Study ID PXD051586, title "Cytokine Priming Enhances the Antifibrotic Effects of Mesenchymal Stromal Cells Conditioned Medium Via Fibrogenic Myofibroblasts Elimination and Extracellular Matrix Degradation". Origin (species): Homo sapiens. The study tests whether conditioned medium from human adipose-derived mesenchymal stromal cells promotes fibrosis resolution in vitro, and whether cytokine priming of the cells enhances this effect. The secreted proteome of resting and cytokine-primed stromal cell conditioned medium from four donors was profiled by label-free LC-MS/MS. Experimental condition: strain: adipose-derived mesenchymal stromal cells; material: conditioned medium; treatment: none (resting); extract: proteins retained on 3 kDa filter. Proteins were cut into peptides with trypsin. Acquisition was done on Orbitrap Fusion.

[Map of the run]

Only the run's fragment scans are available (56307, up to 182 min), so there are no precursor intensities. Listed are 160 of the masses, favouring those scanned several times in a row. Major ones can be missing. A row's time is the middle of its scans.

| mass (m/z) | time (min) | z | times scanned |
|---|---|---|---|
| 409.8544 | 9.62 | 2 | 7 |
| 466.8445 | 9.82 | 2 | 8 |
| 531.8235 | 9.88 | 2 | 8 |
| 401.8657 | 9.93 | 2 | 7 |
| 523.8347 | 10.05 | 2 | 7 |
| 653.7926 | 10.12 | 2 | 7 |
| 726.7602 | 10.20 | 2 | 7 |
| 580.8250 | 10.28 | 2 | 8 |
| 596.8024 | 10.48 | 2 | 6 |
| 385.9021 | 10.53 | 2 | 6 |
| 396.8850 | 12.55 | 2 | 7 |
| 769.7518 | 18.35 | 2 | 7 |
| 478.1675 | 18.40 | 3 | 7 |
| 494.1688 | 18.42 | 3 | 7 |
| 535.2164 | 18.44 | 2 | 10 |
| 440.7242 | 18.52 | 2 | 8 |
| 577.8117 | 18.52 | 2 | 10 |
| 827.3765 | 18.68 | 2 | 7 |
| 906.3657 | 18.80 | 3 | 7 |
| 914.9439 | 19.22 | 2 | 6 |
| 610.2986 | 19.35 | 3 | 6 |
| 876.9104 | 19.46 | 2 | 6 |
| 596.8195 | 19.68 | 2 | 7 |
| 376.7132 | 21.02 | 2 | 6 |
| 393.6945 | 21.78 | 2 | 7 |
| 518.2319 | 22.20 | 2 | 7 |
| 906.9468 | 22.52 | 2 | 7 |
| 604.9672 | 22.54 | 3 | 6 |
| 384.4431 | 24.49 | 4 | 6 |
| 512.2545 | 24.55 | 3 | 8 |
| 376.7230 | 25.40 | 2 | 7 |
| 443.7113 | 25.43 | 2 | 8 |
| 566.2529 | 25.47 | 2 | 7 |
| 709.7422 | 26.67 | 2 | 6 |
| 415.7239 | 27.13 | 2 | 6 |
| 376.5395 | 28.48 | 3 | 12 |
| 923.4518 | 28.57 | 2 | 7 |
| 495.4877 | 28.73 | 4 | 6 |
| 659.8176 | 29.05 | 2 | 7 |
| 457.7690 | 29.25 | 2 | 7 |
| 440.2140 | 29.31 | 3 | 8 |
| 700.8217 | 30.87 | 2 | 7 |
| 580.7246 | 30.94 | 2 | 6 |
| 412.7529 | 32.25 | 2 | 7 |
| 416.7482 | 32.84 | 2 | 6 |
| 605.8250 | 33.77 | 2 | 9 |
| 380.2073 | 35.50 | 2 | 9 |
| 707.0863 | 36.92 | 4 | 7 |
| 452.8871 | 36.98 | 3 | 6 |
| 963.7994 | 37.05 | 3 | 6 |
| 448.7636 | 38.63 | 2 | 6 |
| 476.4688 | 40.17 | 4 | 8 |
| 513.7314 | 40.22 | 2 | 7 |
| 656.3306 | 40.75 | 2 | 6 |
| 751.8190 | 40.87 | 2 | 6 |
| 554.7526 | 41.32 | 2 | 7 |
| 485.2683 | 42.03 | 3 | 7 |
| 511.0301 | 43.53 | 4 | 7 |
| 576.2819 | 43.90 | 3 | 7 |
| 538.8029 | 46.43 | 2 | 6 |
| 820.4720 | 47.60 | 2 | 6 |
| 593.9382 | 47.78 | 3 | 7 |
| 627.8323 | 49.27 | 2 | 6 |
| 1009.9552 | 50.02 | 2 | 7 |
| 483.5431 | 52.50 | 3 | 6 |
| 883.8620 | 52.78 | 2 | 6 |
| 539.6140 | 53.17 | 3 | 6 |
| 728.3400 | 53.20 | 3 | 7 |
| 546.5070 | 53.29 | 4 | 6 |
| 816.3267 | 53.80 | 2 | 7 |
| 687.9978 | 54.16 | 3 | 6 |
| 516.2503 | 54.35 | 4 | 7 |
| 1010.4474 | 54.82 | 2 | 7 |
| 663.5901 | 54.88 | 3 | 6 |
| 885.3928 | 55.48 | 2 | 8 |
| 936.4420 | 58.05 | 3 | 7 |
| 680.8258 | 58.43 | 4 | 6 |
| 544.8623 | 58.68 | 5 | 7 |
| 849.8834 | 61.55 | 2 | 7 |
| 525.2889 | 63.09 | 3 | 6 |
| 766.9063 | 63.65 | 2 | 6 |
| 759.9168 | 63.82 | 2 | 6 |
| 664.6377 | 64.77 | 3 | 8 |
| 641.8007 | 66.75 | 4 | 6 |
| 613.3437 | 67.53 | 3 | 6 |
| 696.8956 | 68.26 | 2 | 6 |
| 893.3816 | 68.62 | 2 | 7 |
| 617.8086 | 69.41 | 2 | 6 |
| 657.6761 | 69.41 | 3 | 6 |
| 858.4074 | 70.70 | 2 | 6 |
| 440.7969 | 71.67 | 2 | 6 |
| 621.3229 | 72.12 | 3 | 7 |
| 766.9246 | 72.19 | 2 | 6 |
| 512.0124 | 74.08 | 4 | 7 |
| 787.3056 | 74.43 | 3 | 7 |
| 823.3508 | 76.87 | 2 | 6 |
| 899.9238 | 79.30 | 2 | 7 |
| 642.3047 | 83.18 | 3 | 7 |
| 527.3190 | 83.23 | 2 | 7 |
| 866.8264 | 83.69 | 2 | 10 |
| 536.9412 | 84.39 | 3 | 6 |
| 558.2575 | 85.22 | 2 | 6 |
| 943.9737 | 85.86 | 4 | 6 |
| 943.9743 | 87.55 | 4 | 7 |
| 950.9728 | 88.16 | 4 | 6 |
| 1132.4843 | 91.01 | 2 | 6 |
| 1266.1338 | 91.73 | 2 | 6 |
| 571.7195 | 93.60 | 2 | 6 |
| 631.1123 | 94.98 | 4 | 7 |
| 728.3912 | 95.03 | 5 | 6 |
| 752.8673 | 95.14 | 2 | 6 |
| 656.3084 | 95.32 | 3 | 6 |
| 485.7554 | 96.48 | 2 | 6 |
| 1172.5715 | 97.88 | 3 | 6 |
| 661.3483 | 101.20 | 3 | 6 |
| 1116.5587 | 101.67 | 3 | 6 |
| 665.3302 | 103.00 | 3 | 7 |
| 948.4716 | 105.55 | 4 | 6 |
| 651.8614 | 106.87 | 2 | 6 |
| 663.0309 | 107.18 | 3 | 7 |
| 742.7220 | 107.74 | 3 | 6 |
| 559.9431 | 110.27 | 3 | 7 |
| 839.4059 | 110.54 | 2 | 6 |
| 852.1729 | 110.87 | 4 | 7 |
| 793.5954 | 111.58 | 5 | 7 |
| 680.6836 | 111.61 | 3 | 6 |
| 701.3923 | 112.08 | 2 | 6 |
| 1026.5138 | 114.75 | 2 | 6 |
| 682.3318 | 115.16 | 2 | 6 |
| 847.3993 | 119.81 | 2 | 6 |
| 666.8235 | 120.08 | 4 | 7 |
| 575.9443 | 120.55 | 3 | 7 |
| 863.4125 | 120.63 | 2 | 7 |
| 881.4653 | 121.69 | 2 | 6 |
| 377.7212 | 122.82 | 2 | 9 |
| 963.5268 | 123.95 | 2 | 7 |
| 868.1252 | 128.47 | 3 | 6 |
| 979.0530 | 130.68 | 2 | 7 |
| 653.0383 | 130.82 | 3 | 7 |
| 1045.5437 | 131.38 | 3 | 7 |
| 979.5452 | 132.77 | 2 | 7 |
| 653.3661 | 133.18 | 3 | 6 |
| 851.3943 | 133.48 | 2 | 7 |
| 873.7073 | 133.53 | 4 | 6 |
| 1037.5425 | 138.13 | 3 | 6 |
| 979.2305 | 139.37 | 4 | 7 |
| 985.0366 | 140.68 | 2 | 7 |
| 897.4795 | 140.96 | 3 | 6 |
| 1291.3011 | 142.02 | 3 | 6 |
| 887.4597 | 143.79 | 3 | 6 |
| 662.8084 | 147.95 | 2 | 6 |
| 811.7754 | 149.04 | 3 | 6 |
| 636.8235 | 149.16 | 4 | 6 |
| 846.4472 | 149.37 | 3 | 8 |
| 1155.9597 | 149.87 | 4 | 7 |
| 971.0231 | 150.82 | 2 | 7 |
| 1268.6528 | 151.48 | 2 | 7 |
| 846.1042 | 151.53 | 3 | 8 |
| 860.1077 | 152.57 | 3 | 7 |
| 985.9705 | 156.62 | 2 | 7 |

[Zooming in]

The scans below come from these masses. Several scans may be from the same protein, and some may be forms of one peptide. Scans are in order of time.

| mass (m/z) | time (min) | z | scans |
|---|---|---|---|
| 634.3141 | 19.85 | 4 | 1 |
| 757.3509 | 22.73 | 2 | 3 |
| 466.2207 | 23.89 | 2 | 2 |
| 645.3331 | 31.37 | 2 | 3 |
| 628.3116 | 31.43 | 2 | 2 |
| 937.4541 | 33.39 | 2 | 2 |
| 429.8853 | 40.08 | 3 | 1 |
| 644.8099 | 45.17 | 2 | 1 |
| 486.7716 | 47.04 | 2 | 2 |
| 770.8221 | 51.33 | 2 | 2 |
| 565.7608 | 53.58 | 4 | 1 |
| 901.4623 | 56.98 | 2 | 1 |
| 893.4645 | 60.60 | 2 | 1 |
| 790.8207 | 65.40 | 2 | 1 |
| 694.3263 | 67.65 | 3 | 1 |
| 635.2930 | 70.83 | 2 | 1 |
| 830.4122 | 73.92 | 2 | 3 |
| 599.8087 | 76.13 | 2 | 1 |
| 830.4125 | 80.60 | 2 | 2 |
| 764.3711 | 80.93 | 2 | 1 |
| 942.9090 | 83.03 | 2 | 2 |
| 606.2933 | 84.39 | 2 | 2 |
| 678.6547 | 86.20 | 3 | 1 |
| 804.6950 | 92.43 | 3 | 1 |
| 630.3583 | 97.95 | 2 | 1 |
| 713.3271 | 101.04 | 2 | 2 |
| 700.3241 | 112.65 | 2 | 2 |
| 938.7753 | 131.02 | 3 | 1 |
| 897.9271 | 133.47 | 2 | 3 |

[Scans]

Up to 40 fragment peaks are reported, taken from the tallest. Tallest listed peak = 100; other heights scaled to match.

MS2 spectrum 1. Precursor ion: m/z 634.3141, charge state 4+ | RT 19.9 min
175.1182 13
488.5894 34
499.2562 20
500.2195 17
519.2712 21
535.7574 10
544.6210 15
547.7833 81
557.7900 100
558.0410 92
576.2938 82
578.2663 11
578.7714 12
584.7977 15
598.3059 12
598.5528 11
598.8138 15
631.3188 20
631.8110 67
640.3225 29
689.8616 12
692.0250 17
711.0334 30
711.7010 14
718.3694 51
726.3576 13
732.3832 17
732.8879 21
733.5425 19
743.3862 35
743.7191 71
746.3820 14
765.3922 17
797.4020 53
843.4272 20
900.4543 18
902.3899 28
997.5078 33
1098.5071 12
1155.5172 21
Shortlist: no peptide assigned

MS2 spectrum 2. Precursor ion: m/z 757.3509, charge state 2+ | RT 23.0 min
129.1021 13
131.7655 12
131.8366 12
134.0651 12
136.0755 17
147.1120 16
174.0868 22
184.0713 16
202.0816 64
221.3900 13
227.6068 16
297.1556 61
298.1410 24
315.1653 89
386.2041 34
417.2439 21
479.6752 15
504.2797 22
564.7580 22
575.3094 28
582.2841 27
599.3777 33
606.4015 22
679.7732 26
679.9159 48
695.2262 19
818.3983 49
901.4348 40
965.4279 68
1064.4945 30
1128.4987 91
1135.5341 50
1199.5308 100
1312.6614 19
Shortlist: {"NSIAYM[+15.9949]DQASGNVK": "99%"}
Source protein: Collagen alpha-1(III) chain (COL3A1, P02461)
Peaks accounted for: {"y1-18": 129.1021, "immonium Y": 136.0755, "y1": 147.1120, "a2": 174.0868, "b2-18": 184.0713, "b2": 202.0816, "b3-18": 297.1556, "b3-17": 298.1410, "b3": 315.1653, "b4": 386.2041, "y4": 417.2439, "y5": 504.2797, "y10^2": 564.7580, "y6": 575.3094, "y8": 818.3983, "y9-64": 901.4348, "y9": 965.4279, "y10-64": 1064.4945, "y10": 1128.4987, "y11-64": 1135.5341, "y11": 1199.5308}

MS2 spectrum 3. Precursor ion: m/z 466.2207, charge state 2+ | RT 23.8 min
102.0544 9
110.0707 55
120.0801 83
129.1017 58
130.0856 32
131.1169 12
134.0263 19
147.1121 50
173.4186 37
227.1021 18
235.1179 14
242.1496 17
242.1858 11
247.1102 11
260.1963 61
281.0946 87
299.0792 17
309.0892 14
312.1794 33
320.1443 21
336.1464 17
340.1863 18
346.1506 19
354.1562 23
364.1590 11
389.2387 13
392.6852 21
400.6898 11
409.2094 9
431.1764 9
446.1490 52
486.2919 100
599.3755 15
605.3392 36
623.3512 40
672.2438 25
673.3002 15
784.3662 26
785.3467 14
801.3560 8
Shortlist: {"FC[+58.0055]HPELK": "99%"}
Source protein: Collagen alpha-1(III) chain (COL3A1, P02461)
Peaks accounted for: {"immonium E": 102.0544, "immonium H": 110.0707, "immonium F": 120.0801, "y1-18": 129.1017, "y1-17": 130.0856, "y1": 147.1121, "PE internal": 227.1021, "HP internal": 235.1179, "y2-18": 242.1858, "y2": 260.1963, "a2": 281.0946, "C[+58.0055]H internal": 299.0792, "b2": 309.0892, "y5^2": 312.1794, "PEL internal": 340.1863, "HPE-18 internal": 346.1506, "HPE internal": 364.1590, "y3": 389.2387, "y6^2": 392.6852, "b3": 446.1490, "y4": 486.2919, "y5-18": 605.3392, "y5": 623.3512, "b5": 672.2438, "y6": 784.3662}

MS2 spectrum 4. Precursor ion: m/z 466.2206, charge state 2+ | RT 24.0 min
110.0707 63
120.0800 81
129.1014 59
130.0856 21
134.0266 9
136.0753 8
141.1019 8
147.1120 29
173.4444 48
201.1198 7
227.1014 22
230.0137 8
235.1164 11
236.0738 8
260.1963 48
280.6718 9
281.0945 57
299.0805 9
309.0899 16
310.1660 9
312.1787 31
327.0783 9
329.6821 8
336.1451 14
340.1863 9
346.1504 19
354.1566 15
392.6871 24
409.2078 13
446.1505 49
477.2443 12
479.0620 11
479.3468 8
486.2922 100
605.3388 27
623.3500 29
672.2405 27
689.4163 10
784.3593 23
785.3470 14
Same precursor as scan 3 and at about the same time. The peaks in common include scan 3's b5, y1, y2, y4, y5, y5^2, y6 and y6^2.
Shortlist: {"FC[+58.0055]HPELK": "98%"}
Source protein: Collagen alpha-1(III) chain (COL3A1, P02461)
Peaks accounted for: {"immonium H": 110.0707, "immonium F": 120.0800, "y1-18": 129.1014, "y1-17": 130.0856, "y1": 147.1120, "PE internal": 227.1014, "HP internal": 235.1164, "y2": 260.1963, "a2": 281.0945, "C[+58.0055]H internal": 299.0805, "b2": 309.0899, "y5^2": 312.1787, "PEL internal": 340.1863, "y6^2": 392.6871, "b3": 446.1505, "HPEL internal": 477.2443, "y4": 486.2922, "y5-18": 605.3388, "y5": 623.3500, "b5": 672.2405, "y6": 784.3593}

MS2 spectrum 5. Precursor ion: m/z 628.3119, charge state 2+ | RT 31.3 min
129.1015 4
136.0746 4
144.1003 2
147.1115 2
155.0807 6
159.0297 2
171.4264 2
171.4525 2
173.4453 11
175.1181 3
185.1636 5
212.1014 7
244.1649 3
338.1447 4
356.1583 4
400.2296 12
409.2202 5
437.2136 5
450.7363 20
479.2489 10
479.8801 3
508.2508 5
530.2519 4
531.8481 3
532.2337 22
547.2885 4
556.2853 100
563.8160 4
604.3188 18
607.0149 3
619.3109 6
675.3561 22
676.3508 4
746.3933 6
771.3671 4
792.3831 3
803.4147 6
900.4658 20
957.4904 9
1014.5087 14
Shortlist: {"GSPGGPGAAGFPGAR": "99%"}
Source protein: Collagen alpha-1(III) chain (COL3A1, P02461)
Peaks accounted for: {"PG internal": 155.0807, "y1": 175.1181, "PGG internal": 212.1014, "b5-18": 338.1447, "b5": 356.1583, "y4": 400.2296, "PGGPGA internal": 437.2136, "y10^2": 450.7363, "y11^2": 479.2489, "y13^2": 556.2853, "y6": 604.3188, "p-18^2": 619.3109, "y7": 675.3561, "y8": 746.3933, "y9": 803.4147, "y10": 900.4658, "y11": 957.4904, "y12": 1014.5087}

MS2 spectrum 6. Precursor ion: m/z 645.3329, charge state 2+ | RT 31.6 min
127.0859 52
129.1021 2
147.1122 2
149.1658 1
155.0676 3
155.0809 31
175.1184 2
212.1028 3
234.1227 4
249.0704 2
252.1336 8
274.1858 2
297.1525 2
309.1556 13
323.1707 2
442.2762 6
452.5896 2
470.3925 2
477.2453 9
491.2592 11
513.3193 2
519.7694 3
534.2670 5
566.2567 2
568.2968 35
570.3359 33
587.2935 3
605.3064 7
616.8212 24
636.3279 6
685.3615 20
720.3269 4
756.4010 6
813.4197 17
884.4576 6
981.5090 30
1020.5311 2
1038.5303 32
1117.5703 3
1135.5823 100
Shortlist: {"GPPGPAGAN[+0.9840]GAPGLR": "99%"}
Source protein: Collagen alpha-1(III) chain (COL3A1, P02461)
Peaks accounted for: {"a2": 127.0859, "b2": 155.0809, "y1": 175.1184, "b3-18": 234.1227, "b3": 252.1336, "b4": 309.1556, "PGPA internal": 323.1707, "y4": 442.2762, "b6": 477.2453, "y11^2": 491.2592, "y12^2": 519.7694, "b7": 534.2670, "y13^2": 568.2968, "y6": 570.3359, "b8-18": 587.2935, "b8": 605.3064, "y14^2": 616.8212, "p-18^2": 636.3279, "y7": 685.3615, "b9": 720.3269, "y8": 756.4010, "y9": 813.4197, "y10": 884.4576, "y11": 981.5090, "y12": 1038.5303, "y13": 1135.5823}

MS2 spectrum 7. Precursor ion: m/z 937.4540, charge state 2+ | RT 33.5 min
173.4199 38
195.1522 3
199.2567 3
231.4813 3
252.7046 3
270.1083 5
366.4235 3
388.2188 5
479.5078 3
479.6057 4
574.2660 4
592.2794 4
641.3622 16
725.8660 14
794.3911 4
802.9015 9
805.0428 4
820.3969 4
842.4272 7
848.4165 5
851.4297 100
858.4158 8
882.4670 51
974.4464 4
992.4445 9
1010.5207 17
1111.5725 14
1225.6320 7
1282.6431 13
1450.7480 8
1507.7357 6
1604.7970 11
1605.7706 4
Shortlist: {"DGPPGPAGNTGAPGSPGVSGPK": "99%"}
Source protein: Collagen alpha-1(III) chain (COL3A1, P02461)
Peaks accounted for: {"b3": 270.1083, "y4": 388.2188, "b7-18": 574.2660, "b7": 592.2794, "y7": 641.3622, "y17^2": 725.8660, "y19-17^2": 794.3911, "y19^2": 802.9015, "y20-18^2": 842.4272, "y20^2": 851.4297, "y10": 882.4670, "b12-18": 974.4464, "b12": 992.4445, "y12": 1010.5207, "y13": 1111.5725, "y14": 1225.6320, "y15": 1282.6431, "y17": 1450.7480, "y18": 1507.7357, "y19": 1604.7970}

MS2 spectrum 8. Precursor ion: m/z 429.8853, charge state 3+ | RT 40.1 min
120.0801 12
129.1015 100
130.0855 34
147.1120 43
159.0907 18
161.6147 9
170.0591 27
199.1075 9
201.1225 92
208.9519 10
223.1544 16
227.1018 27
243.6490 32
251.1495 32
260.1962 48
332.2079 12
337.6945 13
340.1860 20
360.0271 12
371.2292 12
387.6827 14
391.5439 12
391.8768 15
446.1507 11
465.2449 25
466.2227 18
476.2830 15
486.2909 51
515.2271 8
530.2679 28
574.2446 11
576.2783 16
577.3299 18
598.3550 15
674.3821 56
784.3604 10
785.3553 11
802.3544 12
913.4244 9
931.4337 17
Relative to scan 3, this peptide measures about 356.21 Da heavier. Recurring here: that scan's y1, y2, y4 and y6. Moved by the same mass: that scan's b3 to 802.3544 (b6 here).
Shortlist: {"DLKFC[+58.0055]HPELK": "99%"}
Source protein: Collagen alpha-1(III) chain (COL3A1, P02461)
Peaks accounted for: {"immonium F": 120.0801, "y1-18": 129.1015, "y1-17": 130.0855, "y1": 147.1120, "PE-28 internal": 199.1075, "a2": 201.1225, "PE internal": 227.1018, "y4^2": 243.6490, "y2": 260.1962, "b3-17": 340.1860, "y3-18": 371.2292, "y9^3": 391.5439, "y9^3 isotope": 391.8768, "FC[+58.0055]H internal": 446.1507, "y7^2": 466.2227, "y4": 486.2909, "y8^2": 530.2679, "KFC[+58.0055]H internal": 574.2446, "y6": 784.3604, "b6": 802.3544, "y7-18": 913.4244, "y7": 931.4337}

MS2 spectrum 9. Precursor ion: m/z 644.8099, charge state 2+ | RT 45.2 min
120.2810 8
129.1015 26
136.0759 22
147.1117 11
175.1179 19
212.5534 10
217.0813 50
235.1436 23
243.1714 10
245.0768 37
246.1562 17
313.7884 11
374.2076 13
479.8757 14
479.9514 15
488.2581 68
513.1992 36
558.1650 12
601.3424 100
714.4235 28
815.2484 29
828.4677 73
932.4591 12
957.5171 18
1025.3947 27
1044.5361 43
Shortlist: {"DESENLLNQAR": "99%"}
Source protein: Laminin subunit alpha-4 (LAMA4, Q16363)
Peaks accounted for: {"y1": 175.1179, "a2": 217.0813, "b2": 245.0768, "y2": 246.1562, "y4": 488.2581, "b5-17": 558.1650, "y5": 601.3424, "y6": 714.4235, "y7": 828.4677, "y8": 957.5171, "y9": 1044.5361}

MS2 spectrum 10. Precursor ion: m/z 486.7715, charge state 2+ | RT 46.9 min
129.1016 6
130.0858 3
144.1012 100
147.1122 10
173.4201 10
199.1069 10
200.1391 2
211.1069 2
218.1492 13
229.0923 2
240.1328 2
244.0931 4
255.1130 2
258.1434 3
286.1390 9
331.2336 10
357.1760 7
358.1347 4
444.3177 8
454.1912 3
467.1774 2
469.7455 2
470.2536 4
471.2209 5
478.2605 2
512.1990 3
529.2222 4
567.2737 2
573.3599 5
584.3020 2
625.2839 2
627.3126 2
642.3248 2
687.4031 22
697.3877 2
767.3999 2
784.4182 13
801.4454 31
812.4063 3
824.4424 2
Shortlist: {"VGENEIIAK": "99%"}
Source protein: U6 snRNA (guanine-N(2))-methyltransferase THUMPD2 (THUMPD2, Q9BTF0)
Peaks accounted for: {"a2": 129.1016, "y1-17": 130.0858, "y1": 147.1122, "y2-18": 200.1391, "y2": 218.1492, "a3": 258.1434, "b3": 286.1390, "y3": 331.2336, "NEI internal": 357.1760, "y4": 444.3177, "p-17^2": 478.2605, "b5-17": 512.1990, "b5": 529.2222, "y5": 573.3599, "b6-17": 625.2839, "y6": 687.4031}

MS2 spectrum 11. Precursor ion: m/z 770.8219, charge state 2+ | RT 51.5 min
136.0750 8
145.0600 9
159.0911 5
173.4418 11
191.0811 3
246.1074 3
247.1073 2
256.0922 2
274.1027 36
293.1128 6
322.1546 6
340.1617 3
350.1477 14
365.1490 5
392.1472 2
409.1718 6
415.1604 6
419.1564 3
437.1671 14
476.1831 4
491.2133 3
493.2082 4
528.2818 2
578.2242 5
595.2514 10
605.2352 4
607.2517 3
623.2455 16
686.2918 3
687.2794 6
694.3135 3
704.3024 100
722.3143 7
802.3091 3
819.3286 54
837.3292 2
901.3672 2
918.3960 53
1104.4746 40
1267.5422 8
Shortlist: {"SGEYWVDPNQGC[+58.0055]K": "99%"}
Source protein: Collagen alpha-1(III) chain (COL3A1, P02461)
Peaks accounted for: {"immonium Y": 136.0750, "b2": 145.0600, "immonium W": 159.0911, "a3": 246.1074, "b3-18": 256.0922, "b3": 274.1027, "EY internal": 293.1128, "YW-28 internal": 322.1546, "PNQ internal": 340.1617, "YW internal": 350.1477, "y3": 365.1490, "a4": 409.1718, "b4-18": 419.1564, "b4": 437.1671, "y4-17": 476.1831, "y4": 493.2082, "a5": 595.2514, "b5-18": 605.2352, "y5": 607.2517, "b5": 623.2455, "y6-17": 687.2794, "y6": 704.3024, "b6": 722.3143, "y7-17": 802.3091, "y7": 819.3286, "y8-17": 901.3672, "y8": 918.3960, "y9": 1104.4746, "y10": 1267.5422}

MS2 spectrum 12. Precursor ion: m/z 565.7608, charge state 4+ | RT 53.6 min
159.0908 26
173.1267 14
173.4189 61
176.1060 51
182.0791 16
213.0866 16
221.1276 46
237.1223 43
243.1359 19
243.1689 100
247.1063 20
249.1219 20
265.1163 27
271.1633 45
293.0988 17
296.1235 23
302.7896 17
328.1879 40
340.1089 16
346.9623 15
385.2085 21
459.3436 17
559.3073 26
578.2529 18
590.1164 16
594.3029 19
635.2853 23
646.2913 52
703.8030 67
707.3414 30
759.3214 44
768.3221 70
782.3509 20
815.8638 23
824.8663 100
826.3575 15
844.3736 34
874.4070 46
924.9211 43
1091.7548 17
Shortlist: {"FTYTVLEDGC[+58.0055]TKHTGEWSK": "90%"}
Source protein: Collagen alpha-1(III) chain (COL3A1, P02461)
Peaks accounted for: {"immonium W": 159.0908, "a2": 221.1276, "TY-28 internal": 237.1223, "LE internal": 243.1359, "TY-18 internal": 247.1063, "b2": 249.1219, "TY internal": 265.1163, "b5-18": 594.3029, "y11^2": 646.2913, "y12^2": 703.8030, "y6": 707.3414, "y13-18^2": 759.3214, "y13^2": 768.3221, "y14-18^2": 815.8638, "y14^2": 824.8663, "y15^2": 874.4070, "y16^2": 924.9211}

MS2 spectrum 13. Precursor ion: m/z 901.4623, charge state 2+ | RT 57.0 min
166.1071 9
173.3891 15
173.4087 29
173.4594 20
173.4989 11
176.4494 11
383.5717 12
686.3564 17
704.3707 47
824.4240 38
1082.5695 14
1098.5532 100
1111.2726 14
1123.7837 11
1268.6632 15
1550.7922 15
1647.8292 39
Shortlist: {"GPPGPQGLPGLAGTAGEP[+15.9949]GR": "20%", "GPPGPQGLP[+15.9949]GLAGTAGEPGR": "15%"}
The doubt is over which residue is modified.
Source protein: Collagen alpha-1(III) chain (COL3A1, P02461), if the peptide is right
Peaks accounted for (first sequence): {"b8-18": 686.3564, "b8": 704.3707, "y18^2": 824.4240, "b13-17": 1082.5695, "y12": 1098.5532, "y14": 1268.6632, "y17": 1550.7922, "y18": 1647.8292}

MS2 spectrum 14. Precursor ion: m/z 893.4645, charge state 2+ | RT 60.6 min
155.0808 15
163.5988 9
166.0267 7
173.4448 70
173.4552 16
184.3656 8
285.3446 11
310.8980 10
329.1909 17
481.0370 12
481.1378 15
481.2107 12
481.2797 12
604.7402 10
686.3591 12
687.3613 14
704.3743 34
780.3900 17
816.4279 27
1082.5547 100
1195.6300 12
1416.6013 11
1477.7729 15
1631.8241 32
Shortlist: {"GPPGPQGLPGLAGTAGEPGR": "90%"}
Source protein: Collagen alpha-1(III) chain (COL3A1, P02461)
Peaks accounted for: {"b2": 155.0808, "y3": 329.1909, "b8-18": 686.3591, "b8": 704.3743, "y18^2": 816.4279, "y12": 1082.5547, "y13": 1195.6300, "y16": 1477.7729, "y18": 1631.8241}

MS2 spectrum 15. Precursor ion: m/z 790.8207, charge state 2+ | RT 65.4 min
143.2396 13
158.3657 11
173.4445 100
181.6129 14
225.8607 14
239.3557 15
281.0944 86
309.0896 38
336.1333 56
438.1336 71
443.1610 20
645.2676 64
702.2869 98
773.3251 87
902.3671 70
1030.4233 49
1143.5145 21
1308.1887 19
Shortlist: {"C[+58.0055]FELQEAGPPDC[+58.0055]R": "99%"}
Source protein: Autotaxin (ENPP2, Q13822)
Peaks accounted for: {"a2": 281.0944, "b2": 309.0896, "y2": 336.1333, "b3": 438.1336, "y5": 645.2676, "y6": 702.2869, "y7": 773.3251, "y8": 902.3671, "y9": 1030.4233, "y10": 1143.5145}

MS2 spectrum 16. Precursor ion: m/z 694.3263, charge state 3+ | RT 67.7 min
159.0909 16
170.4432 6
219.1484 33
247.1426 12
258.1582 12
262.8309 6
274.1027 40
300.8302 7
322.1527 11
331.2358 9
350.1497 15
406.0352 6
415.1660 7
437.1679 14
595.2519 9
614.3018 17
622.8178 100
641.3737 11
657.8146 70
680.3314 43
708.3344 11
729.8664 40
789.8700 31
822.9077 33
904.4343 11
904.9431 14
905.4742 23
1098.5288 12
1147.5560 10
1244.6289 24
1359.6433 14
Against scan 11, this peptide measures about 540.33 Da heavier. Shared peaks include that scan's b3 and b4. Moved by the same mass: that scan's y3 to 905.4742 (y8 here), y6 to 1244.6289 (y11 here), y7 to 1359.6433 (y12 here).
Shortlist: {"SGEYWVDPNQGC[+58.0055]KLDAIK": "90%"}
Source protein: Collagen alpha-1(III) chain (COL3A1, P02461)
Peaks accounted for: {"immonium W": 159.0909, "b3": 274.1027, "YW-28 internal": 322.1527, "y3": 331.2358, "YW internal": 350.1497, "b4": 437.1679, "y11-17^2": 614.3018, "y11^2": 622.8178, "y12^2": 680.3314, "y13^2": 729.8664, "y14^2": 822.9077, "y15^2": 904.4343, "y15^2 isotope": 904.9431, "y8": 905.4742, "y11": 1244.6289, "y12": 1359.6433}

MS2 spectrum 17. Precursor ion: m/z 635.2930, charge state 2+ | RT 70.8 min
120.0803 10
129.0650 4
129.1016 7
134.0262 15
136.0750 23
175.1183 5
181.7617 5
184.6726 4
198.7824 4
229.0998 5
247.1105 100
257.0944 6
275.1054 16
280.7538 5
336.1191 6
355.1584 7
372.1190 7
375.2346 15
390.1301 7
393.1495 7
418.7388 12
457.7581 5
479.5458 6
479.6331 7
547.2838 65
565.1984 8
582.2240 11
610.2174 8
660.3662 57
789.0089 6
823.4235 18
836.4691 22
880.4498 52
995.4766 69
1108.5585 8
Shortlist: {"C[+58.0055]LDGYIGDSIR": "99%"}
Source protein: Laminin subunit alpha-4 (LAMA4, Q16363)
Peaks accounted for: {"a1": 134.0262, "immonium Y": 136.0750, "y1": 175.1183, "a2": 247.1105, "b2-18": 257.0944, "b2": 275.1054, "DGY internal": 336.1191, "b3-18": 372.1190, "y3": 375.2346, "b3": 390.1301, "y5": 547.2838, "a5": 582.2240, "b5": 610.2174, "y6": 660.3662, "y7": 823.4235, "y8": 880.4498, "y9": 995.4766, "y10": 1108.5585}

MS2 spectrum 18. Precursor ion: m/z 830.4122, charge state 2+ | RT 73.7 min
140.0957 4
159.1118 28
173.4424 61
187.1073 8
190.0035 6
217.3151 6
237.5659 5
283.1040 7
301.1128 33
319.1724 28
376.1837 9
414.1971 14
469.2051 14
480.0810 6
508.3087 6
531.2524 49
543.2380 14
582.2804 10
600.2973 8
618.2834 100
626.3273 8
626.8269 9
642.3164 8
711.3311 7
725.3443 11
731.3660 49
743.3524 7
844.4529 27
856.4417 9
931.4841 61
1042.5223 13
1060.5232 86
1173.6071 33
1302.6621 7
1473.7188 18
Shortlist: {"SVN[+0.9840]GQIESLISPDGSR": "90%", "SVNGQ[+0.9840]IESLISPDGSR": "5%"}
The doubt is over which residue is modified.
Source protein: Collagen alpha-1(III) chain (COL3A1, P02461)
Peaks accounted for (first sequence): {"a2": 159.1118, "b2": 187.1073, "N[+0.9840]GQ internal": 301.1128, "y3": 319.1724, "N[+0.9840]GQI internal": 414.1971, "b5-18": 469.2051, "y5": 531.2524, "b6-18": 582.2804, "b6": 600.2973, "y6": 618.2834, "b7-18": 711.3311, "y7": 731.3660, "y8": 844.4529, "y9": 931.4841, "y10": 1060.5232, "y11": 1173.6071, "y14": 1473.7188}

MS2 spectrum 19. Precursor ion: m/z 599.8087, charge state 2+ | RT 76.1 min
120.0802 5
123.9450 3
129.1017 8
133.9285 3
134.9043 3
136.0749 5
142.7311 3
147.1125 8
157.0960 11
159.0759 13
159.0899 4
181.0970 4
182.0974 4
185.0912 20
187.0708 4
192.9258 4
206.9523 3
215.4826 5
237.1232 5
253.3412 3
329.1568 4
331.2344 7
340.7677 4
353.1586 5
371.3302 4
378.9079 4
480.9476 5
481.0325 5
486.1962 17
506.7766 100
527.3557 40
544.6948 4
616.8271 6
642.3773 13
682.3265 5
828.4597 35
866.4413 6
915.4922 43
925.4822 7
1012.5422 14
Shortlist: {"DAPSWDPVALK": "99%"}
Source protein: Laminin subunit alpha-4 (LAMA4, Q16363)
Peaks accounted for: {"y1-18": 129.1017, "y1": 147.1125, "PS-28 internal": 157.0960, "a2": 159.0759, "immonium W": 159.0899, "PS internal": 185.0912, "b2": 187.0708, "y3": 331.2344, "PSWD internal": 486.1962, "y9^2": 506.7766, "y5": 527.3557, "y6": 642.3773, "y7": 828.4597, "y8": 915.4922, "y9": 1012.5422}

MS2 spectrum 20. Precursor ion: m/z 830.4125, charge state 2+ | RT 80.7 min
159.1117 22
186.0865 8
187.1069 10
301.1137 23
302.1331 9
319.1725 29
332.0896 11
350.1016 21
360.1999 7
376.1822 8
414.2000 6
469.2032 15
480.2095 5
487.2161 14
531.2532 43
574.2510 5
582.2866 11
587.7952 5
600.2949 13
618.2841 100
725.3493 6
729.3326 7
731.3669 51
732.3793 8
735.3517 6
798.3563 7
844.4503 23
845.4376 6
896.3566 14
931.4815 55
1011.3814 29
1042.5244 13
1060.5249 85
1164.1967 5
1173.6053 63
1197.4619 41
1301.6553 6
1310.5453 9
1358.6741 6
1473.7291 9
The same precursor as scan 18, but 7 min later. Shared peaks include scan 18's y5, y6, y7, y8, y9, y10, y11 and y14.
Shortlist: {"SVN[+0.9840]GQIESLISPDGSR": "99%"}
Source protein: Collagen alpha-1(III) chain (COL3A1, P02461)
Peaks accounted for: {"a2": 159.1117, "GQ internal": 186.0865, "b2": 187.1069, "N[+0.9840]GQ internal": 301.1137, "b3": 302.1331, "y3": 319.1725, "N[+0.9840]GQI internal": 414.2000, "b5-18": 469.2032, "b5": 487.2161, "y5": 531.2532, "b6-18": 582.2866, "b6": 600.2949, "y6": 618.2841, "b7": 729.3326, "y7": 731.3669, "b8-18": 798.3563, "y8": 844.4503, "y9": 931.4815, "b10": 1042.5244, "y10": 1060.5249, "y11": 1173.6053, "y12": 1301.6553, "y13": 1358.6741, "y14": 1473.7291}

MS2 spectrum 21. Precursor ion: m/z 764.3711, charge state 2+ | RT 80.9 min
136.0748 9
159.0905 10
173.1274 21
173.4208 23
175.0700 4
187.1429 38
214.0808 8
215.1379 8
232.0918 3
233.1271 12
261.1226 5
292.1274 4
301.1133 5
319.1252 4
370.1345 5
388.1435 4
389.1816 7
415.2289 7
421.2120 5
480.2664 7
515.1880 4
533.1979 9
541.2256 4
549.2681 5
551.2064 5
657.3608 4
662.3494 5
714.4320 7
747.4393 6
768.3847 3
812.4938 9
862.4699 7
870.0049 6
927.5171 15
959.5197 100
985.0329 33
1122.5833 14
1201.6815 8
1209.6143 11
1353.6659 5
Shortlist: {"SSGSSYPSLLQC[+58.0055]LK": "99%"}
Source protein: Trypsin (P00761, Sus scrofa), a common contaminant
Peaks accounted for: {"immonium Y": 136.0748, "b2": 175.0700, "b3-18": 214.0808, "b3": 232.0918, "YP-28 internal": 233.1271, "YP internal": 261.1226, "b4-18": 301.1133, "b4": 319.1252, "b5-18": 388.1435, "y3": 421.2120, "y8^2": 480.2664, "y4": 549.2681, "b6-18": 551.2064, "y5": 662.3494, "y7": 862.4699, "y8": 959.5197, "y9": 1122.5833, "y10": 1209.6143, "y12": 1353.6659}

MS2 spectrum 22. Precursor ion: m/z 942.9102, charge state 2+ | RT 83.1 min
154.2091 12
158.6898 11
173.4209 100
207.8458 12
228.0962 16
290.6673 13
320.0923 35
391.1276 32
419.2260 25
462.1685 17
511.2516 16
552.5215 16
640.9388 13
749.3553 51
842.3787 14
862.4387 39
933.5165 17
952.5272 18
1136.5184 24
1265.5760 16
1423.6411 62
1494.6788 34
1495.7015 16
Shortlist: {"SC[+58.0055]AAAGTEC[+58.0055]LISGWGNTK": "90%"}
Source protein: Trypsin (P00761, Sus scrofa), a common contaminant
Peaks accounted for: {"b3": 320.0923, "b4": 391.1276, "y4": 419.2260, "b5": 462.1685, "y7": 749.3553, "y8": 862.4387, "y10": 1136.5184, "y11": 1265.5760, "y13": 1423.6411, "y14": 1494.6788}

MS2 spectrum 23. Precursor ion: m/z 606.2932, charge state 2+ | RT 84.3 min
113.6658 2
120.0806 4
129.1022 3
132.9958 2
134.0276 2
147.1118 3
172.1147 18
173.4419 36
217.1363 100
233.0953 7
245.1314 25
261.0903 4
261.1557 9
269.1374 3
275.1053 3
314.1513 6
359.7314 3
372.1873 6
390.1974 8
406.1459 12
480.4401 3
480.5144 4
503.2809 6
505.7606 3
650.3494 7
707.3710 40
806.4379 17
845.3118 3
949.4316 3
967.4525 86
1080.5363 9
Shortlist: {"MIC[+58.0055]VGFLEGGK": "99%"}
Source protein: Trypsin (P00761, Sus scrofa), a common contaminant
Peaks accounted for: {"immonium F": 120.0806, "y1-18": 129.1022, "y1": 147.1118, "a2": 217.1363, "C[+58.0055]V-28 internal": 233.0953, "b2": 245.1314, "C[+58.0055]V internal": 261.0903, "y3": 261.1557, "IC[+58.0055] internal": 275.1053, "y4-18": 372.1873, "y4": 390.1974, "b3": 406.1459, "y5": 503.2809, "y6": 650.3494, "y7": 707.3710, "y8": 806.4379, "y9": 967.4525, "y10": 1080.5363}

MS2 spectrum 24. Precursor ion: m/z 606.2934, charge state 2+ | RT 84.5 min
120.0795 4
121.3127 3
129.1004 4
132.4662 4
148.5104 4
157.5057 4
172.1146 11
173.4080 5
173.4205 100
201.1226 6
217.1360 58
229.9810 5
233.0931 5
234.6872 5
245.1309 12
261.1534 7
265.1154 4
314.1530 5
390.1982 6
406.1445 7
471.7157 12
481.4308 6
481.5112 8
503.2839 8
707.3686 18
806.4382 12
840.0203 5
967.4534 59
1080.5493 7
The same precursor as scan 23 and at about the same time. Recurring here: scan 23's b3, y3, y4, y5, y7, y8, y9 and y10.
Shortlist: {"MIC[+58.0055]VGFLEGGK": "99%"}
Source protein: Trypsin (P00761, Sus scrofa), a common contaminant
Peaks accounted for: {"immonium F": 120.0795, "y1-18": 129.1004, "a2": 217.1360, "b2": 245.1309, "y3": 261.1534, "y4": 390.1982, "b3": 406.1445, "y5": 503.2839, "y7": 707.3686, "y8": 806.4382, "y9": 967.4534, "y10": 1080.5493}

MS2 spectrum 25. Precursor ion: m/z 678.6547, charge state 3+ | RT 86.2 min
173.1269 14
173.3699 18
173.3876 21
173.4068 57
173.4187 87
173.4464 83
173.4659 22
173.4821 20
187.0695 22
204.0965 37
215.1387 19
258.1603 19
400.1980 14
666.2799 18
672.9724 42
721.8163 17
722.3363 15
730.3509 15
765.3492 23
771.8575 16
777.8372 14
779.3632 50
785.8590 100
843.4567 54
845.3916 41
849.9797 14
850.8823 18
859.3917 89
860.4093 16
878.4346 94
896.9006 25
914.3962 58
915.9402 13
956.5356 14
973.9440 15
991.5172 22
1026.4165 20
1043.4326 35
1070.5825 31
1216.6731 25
Shortlist: unassigned

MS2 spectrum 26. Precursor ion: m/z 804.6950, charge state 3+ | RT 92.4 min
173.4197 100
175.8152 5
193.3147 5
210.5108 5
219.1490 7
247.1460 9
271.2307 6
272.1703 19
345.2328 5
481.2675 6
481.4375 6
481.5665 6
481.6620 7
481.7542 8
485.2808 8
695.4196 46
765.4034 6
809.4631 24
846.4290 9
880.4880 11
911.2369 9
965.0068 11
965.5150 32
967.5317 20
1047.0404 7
Shortlist: {"VFC[+58.0055]NMETGETC[+58.0055]ISANPLNVPR as its M+1 isotope": "90%"}
Source protein: Collagen alpha-1(III) chain (COL3A1, P02461)
Peaks accounted for: {"a2": 219.1490, "b2": 247.1460, "y2": 272.1703, "y4": 485.2808, "y6": 695.4196, "y7": 809.4631, "y8": 880.4880, "y9": 967.5317}

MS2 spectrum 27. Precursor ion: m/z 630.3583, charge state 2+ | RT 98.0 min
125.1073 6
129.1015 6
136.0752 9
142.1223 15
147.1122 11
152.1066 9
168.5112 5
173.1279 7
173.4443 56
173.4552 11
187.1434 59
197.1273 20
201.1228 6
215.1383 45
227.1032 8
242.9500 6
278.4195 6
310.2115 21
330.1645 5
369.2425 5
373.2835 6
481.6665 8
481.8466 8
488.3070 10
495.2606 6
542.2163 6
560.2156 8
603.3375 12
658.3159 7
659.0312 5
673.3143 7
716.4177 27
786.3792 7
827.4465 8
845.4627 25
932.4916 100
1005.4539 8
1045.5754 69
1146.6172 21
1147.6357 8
Shortlist: {"LTLSELDDIIK": "99%"}
Source protein: Laminin subunit alpha-4 (LAMA4, Q16363)
Peaks accounted for: {"y1-18": 129.1015, "y1": 147.1122, "LS-28 internal": 173.1279, "a2": 187.1434, "b2-18": 197.1273, "LS internal": 201.1228, "b2": 215.1383, "b3-18": 310.2115, "LSE internal": 330.1645, "y3": 373.2835, "y4": 488.3070, "y5": 603.3375, "y6": 716.4177, "y7-18": 827.4465, "y7": 845.4627, "y8": 932.4916, "y9": 1045.5754, "y10": 1146.6172}

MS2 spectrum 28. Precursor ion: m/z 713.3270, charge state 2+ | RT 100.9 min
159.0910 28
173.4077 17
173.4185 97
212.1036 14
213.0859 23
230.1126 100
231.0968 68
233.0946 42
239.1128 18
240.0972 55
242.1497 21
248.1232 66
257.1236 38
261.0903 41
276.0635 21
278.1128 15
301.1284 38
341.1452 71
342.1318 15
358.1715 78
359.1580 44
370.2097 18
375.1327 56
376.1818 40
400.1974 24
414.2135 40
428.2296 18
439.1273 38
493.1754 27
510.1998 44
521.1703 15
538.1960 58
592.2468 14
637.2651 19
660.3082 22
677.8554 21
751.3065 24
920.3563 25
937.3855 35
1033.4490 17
Shortlist: {"VC[+58.0055]NYVNWIQQT": "99%"}
Source protein: Trypsin (P00761, Sus scrofa), a common contaminant
Peaks accounted for: {"immonium W": 159.0910, "y2-18": 230.1126, "y2-17": 231.0968, "a2": 233.0946, "IQ internal": 242.1497, "y2": 248.1232, "QQ internal": 257.1236, "b2": 261.0903, "C[+58.0055]N internal": 276.0635, "NY internal": 278.1128, "NW internal": 301.1284, "y3-18": 358.1715, "y3-17": 359.1580, "IQQ internal": 370.2097, "b3": 375.1327, "y3": 376.1818, "VNW internal": 400.1974, "NWI internal": 414.2135, "WIQ internal": 428.2296, "C[+58.0055]NY internal": 439.1273, "a4": 510.1998, "b4-17": 521.1703, "b4": 538.1960, "b5": 637.2651, "b6": 751.3065, "b7-17": 920.3563, "b7": 937.3855, "b8-17": 1033.4490}

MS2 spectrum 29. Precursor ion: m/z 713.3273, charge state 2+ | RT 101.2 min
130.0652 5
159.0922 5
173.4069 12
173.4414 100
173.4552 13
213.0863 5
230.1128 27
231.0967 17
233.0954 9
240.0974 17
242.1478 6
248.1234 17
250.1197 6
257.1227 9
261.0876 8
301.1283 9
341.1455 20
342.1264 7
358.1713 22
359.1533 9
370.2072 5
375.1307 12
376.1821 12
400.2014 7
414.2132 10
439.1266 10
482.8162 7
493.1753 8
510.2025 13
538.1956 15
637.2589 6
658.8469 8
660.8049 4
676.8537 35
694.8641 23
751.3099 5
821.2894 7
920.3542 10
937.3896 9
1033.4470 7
The same precursor as scan 28 and at about the same time. The peaks in common include scan 28's b2, b3, b4, b5, b6, b7, y2 and y3.
Shortlist: {"VC[+58.0055]NYVNWIQQT": "99%"}
Source protein: Trypsin (P00761, Sus scrofa), a common contaminant
Peaks accounted for: {"immonium W": 159.0922, "y2-18": 230.1128, "y2-17": 231.0967, "a2": 233.0954, "y2": 248.1234, "b2": 261.0876, "y3-18": 358.1713, "y3-17": 359.1533, "IQQ internal": 370.2072, "b3": 375.1307, "y3": 376.1821, "NWI internal": 414.2132, "C[+58.0055]NY internal": 439.1266, "a4": 510.2025, "b4": 538.1956, "b5": 637.2589, "b6": 751.3099, "b7-17": 920.3542, "b7": 937.3896, "b8-17": 1033.4470}

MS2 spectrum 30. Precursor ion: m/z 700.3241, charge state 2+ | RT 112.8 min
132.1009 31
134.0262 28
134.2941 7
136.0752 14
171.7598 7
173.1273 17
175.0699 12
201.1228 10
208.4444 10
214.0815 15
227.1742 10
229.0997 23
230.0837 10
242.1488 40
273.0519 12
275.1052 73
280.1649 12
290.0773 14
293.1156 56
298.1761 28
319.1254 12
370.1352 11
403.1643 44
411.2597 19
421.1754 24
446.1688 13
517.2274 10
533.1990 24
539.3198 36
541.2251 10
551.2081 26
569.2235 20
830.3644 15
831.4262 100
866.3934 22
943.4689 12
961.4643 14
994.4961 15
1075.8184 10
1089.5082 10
Compared with scan 21, this peptide measures about 128.09 Da lighter. The peaks in common include that scan's b2 and b4. Moved by the same mass: that scan's y3 to 293.1156 (y2 here), y4 to 421.1754 (y3 here), y8 to 831.4262 (y7 here), y9 to 994.4961 (y8 here).
Shortlist: {"SSGSSYPSLLQC[+58.0055]L": "99%"}
Source protein: Trypsin (P00761, Sus scrofa), a common contaminant
Peaks accounted for: {"y1": 132.1009, "immonium Y": 136.0752, "SL-28 internal": 173.1273, "b2": 175.0699, "SL internal": 201.1228, "b3-18": 214.0815, "LL internal": 227.1742, "LQ internal": 242.1488, "y2-18": 275.1052, "PSL-18 internal": 280.1649, "y2": 293.1156, "PSL internal": 298.1761, "b4": 319.1254, "y3-18": 403.1643, "PSLL internal": 411.2597, "y3": 421.1754, "y4-17": 517.2274, "PSLLQ internal": 539.3198, "a6": 541.2251, "b6-18": 551.2081, "b6": 569.2235, "y7": 831.4262, "b9": 866.3934, "b10-18": 961.4643, "y8": 994.4961, "b11-18": 1089.5082}

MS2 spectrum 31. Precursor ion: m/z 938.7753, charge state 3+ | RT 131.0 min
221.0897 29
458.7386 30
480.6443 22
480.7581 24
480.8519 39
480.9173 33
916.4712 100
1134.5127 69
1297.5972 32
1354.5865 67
Shortlist: {"DFNLLEQTETLGVGYGC[+58.0055]PEDSLISR": "60%"}
Source protein: Laminin subunit alpha-4 (LAMA4, Q16363), if the peptide is right
Peaks accounted for: {"GY internal": 221.0897, "y8^2": 458.7386, "y8": 916.4712, "y10": 1134.5127, "y12": 1354.5865}

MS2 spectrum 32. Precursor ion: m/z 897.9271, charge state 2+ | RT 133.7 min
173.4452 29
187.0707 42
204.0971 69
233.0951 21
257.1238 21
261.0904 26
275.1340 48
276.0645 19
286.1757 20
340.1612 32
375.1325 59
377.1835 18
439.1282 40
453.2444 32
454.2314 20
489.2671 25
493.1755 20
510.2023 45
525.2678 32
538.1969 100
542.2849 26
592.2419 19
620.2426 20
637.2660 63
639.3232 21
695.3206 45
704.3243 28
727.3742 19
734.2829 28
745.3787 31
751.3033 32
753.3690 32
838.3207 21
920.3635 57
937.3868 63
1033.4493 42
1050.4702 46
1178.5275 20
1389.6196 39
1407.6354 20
Against scan 29, this peptide measures about 369.20 Da heavier. Recurring here: that scan's b2, b3, b4, b5, b6 and b7. Shifted by that mass: that scan's y3 to 745.3787 (y7 here).
Shortlist: {"VC[+58.0055]NYVNWIQQTIAAN": "99%"}
Source protein: Trypsin (P00761, Sus scrofa), a common contaminant
Peaks accounted for: {"y2-17": 187.0707, "y2": 204.0971, "a2": 233.0951, "y3-18": 257.1238, "b2": 261.0904, "y3": 275.1340, "C[+58.0055]N internal": 276.0645, "TIA internal": 286.1757, "b3": 375.1325, "NYV internal": 377.1835, "C[+58.0055]NY internal": 439.1282, "y5": 489.2671, "a4": 510.2023, "b4": 538.1969, "b5-17": 620.2426, "b5": 637.2660, "y7-18": 727.3742, "b6-17": 734.2829, "y7": 745.3787, "b6": 751.3033, "b7-17": 920.3635, "b7": 937.3868, "b8-17": 1033.4493, "b8": 1050.4702, "b9": 1178.5275, "b11-18": 1389.6196, "b11": 1407.6354}

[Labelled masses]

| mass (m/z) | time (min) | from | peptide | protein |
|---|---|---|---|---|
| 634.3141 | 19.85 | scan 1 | unlabelled | - |
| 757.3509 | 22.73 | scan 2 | NSIAYM[+15.9949]DQASGNVK | COL3A1 |
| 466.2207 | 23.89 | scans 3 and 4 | FC[+58.0055]HPELK | COL3A1 |
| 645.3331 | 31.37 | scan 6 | GPPGPAGAN[+0.9840]GAPGLR | COL3A1 |
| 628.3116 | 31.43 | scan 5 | GSPGGPGAAGFPGAR | COL3A1 |
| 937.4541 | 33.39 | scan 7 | DGPPGPAGNTGAPGSPGVSGPK | COL3A1 |
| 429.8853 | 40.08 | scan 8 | DLKFC[+58.0055]HPELK | COL3A1 |
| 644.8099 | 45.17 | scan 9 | DESENLLNQAR | LAMA4 |
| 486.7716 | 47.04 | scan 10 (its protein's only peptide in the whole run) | VGENEIIAK | THUMPD2 (rests on one peptide) |
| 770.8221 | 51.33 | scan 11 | SGEYWVDPNQGC[+58.0055]K | COL3A1 |
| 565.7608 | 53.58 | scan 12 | FTYTVLEDGC[+58.0055]TKHTGEWSK | COL3A1 |
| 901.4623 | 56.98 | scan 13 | GPPGPQGLPGLAGTAGEP[+15.9949]GR (only a guess) | COL3A1, if the peptide is right |
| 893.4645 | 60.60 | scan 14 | GPPGPQGLPGLAGTAGEPGR | COL3A1 |
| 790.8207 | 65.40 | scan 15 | C[+58.0055]FELQEAGPPDC[+58.0055]R | ENPP2 |
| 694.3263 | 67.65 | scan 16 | SGEYWVDPNQGC[+58.0055]KLDAIK | COL3A1 |
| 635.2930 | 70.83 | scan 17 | C[+58.0055]LDGYIGDSIR | LAMA4 |
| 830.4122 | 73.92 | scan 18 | SVN[+0.9840]GQIESLISPDGSR (site uncertain) | COL3A1 |
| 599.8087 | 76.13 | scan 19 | DAPSWDPVALK | LAMA4 |
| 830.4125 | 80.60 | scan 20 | SVN[+0.9840]GQIESLISPDGSR | COL3A1 |
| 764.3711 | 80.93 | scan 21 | SSGSSYPSLLQC[+58.0055]LK | Trypsin (P00761) of Sus scrofa, a contaminant |
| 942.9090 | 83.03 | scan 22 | SC[+58.0055]AAAGTEC[+58.0055]LISGWGNTK | Trypsin (P00761) of Sus scrofa, a contaminant |
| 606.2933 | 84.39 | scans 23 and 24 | MIC[+58.0055]VGFLEGGK | Trypsin (P00761) of Sus scrofa, a contaminant |
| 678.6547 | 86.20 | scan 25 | unlabelled | - |
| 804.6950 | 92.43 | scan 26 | VFC[+58.0055]NMETGETC[+58.0055]ISANPLNVPR as its M+1 isotope | COL3A1 |
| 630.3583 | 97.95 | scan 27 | LTLSELDDIIK | LAMA4 |
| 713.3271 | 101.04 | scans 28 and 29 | VC[+58.0055]NYVNWIQQT | Trypsin (P00761) of Sus scrofa, a contaminant |
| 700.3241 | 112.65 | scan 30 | SSGSSYPSLLQC[+58.0055]L | Trypsin (P00761) of Sus scrofa, a contaminant |
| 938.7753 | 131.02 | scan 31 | DFNLLEQTETLGVGYGC[+58.0055]PEDSLISR (uncertain) | LAMA4, if the peptide is right |
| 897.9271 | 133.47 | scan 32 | VC[+58.0055]NYVNWIQQTIAAN | Trypsin (P00761) of Sus scrofa, a contaminant |

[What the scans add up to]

- Scans 2, 3, 4, 5, 6, 7, 8, 11, 12, 14, 16, 18, 20 and 26: 12 peptides of Collagen alpha-1(III) chain (COL3A1, P02461). These scans cover residues 414-428, 864-878, 902-923, 993-1012, 1240-1255, 1264-1312, 1374-1387 and 1408-1426 of its 1466 residues. Scan 13 may belong here too.
- Scans 9, 17, 19 and 27: 4 peptides of Laminin subunit alpha-4 (LAMA4, Q16363). These scans cover residues 113-123, 546-556, 667-677 and 1435-1445 of its 1823 residues. Scan 31 may belong here too.
- Scans 21, 22, 23, 24, 28, 29, 30 and 32: 6 peptides of Trypsin (P00761, Sus scrofa), a common contaminant. These scans cover residues 116-147, 168-178 and 217-231 of its 231 residues.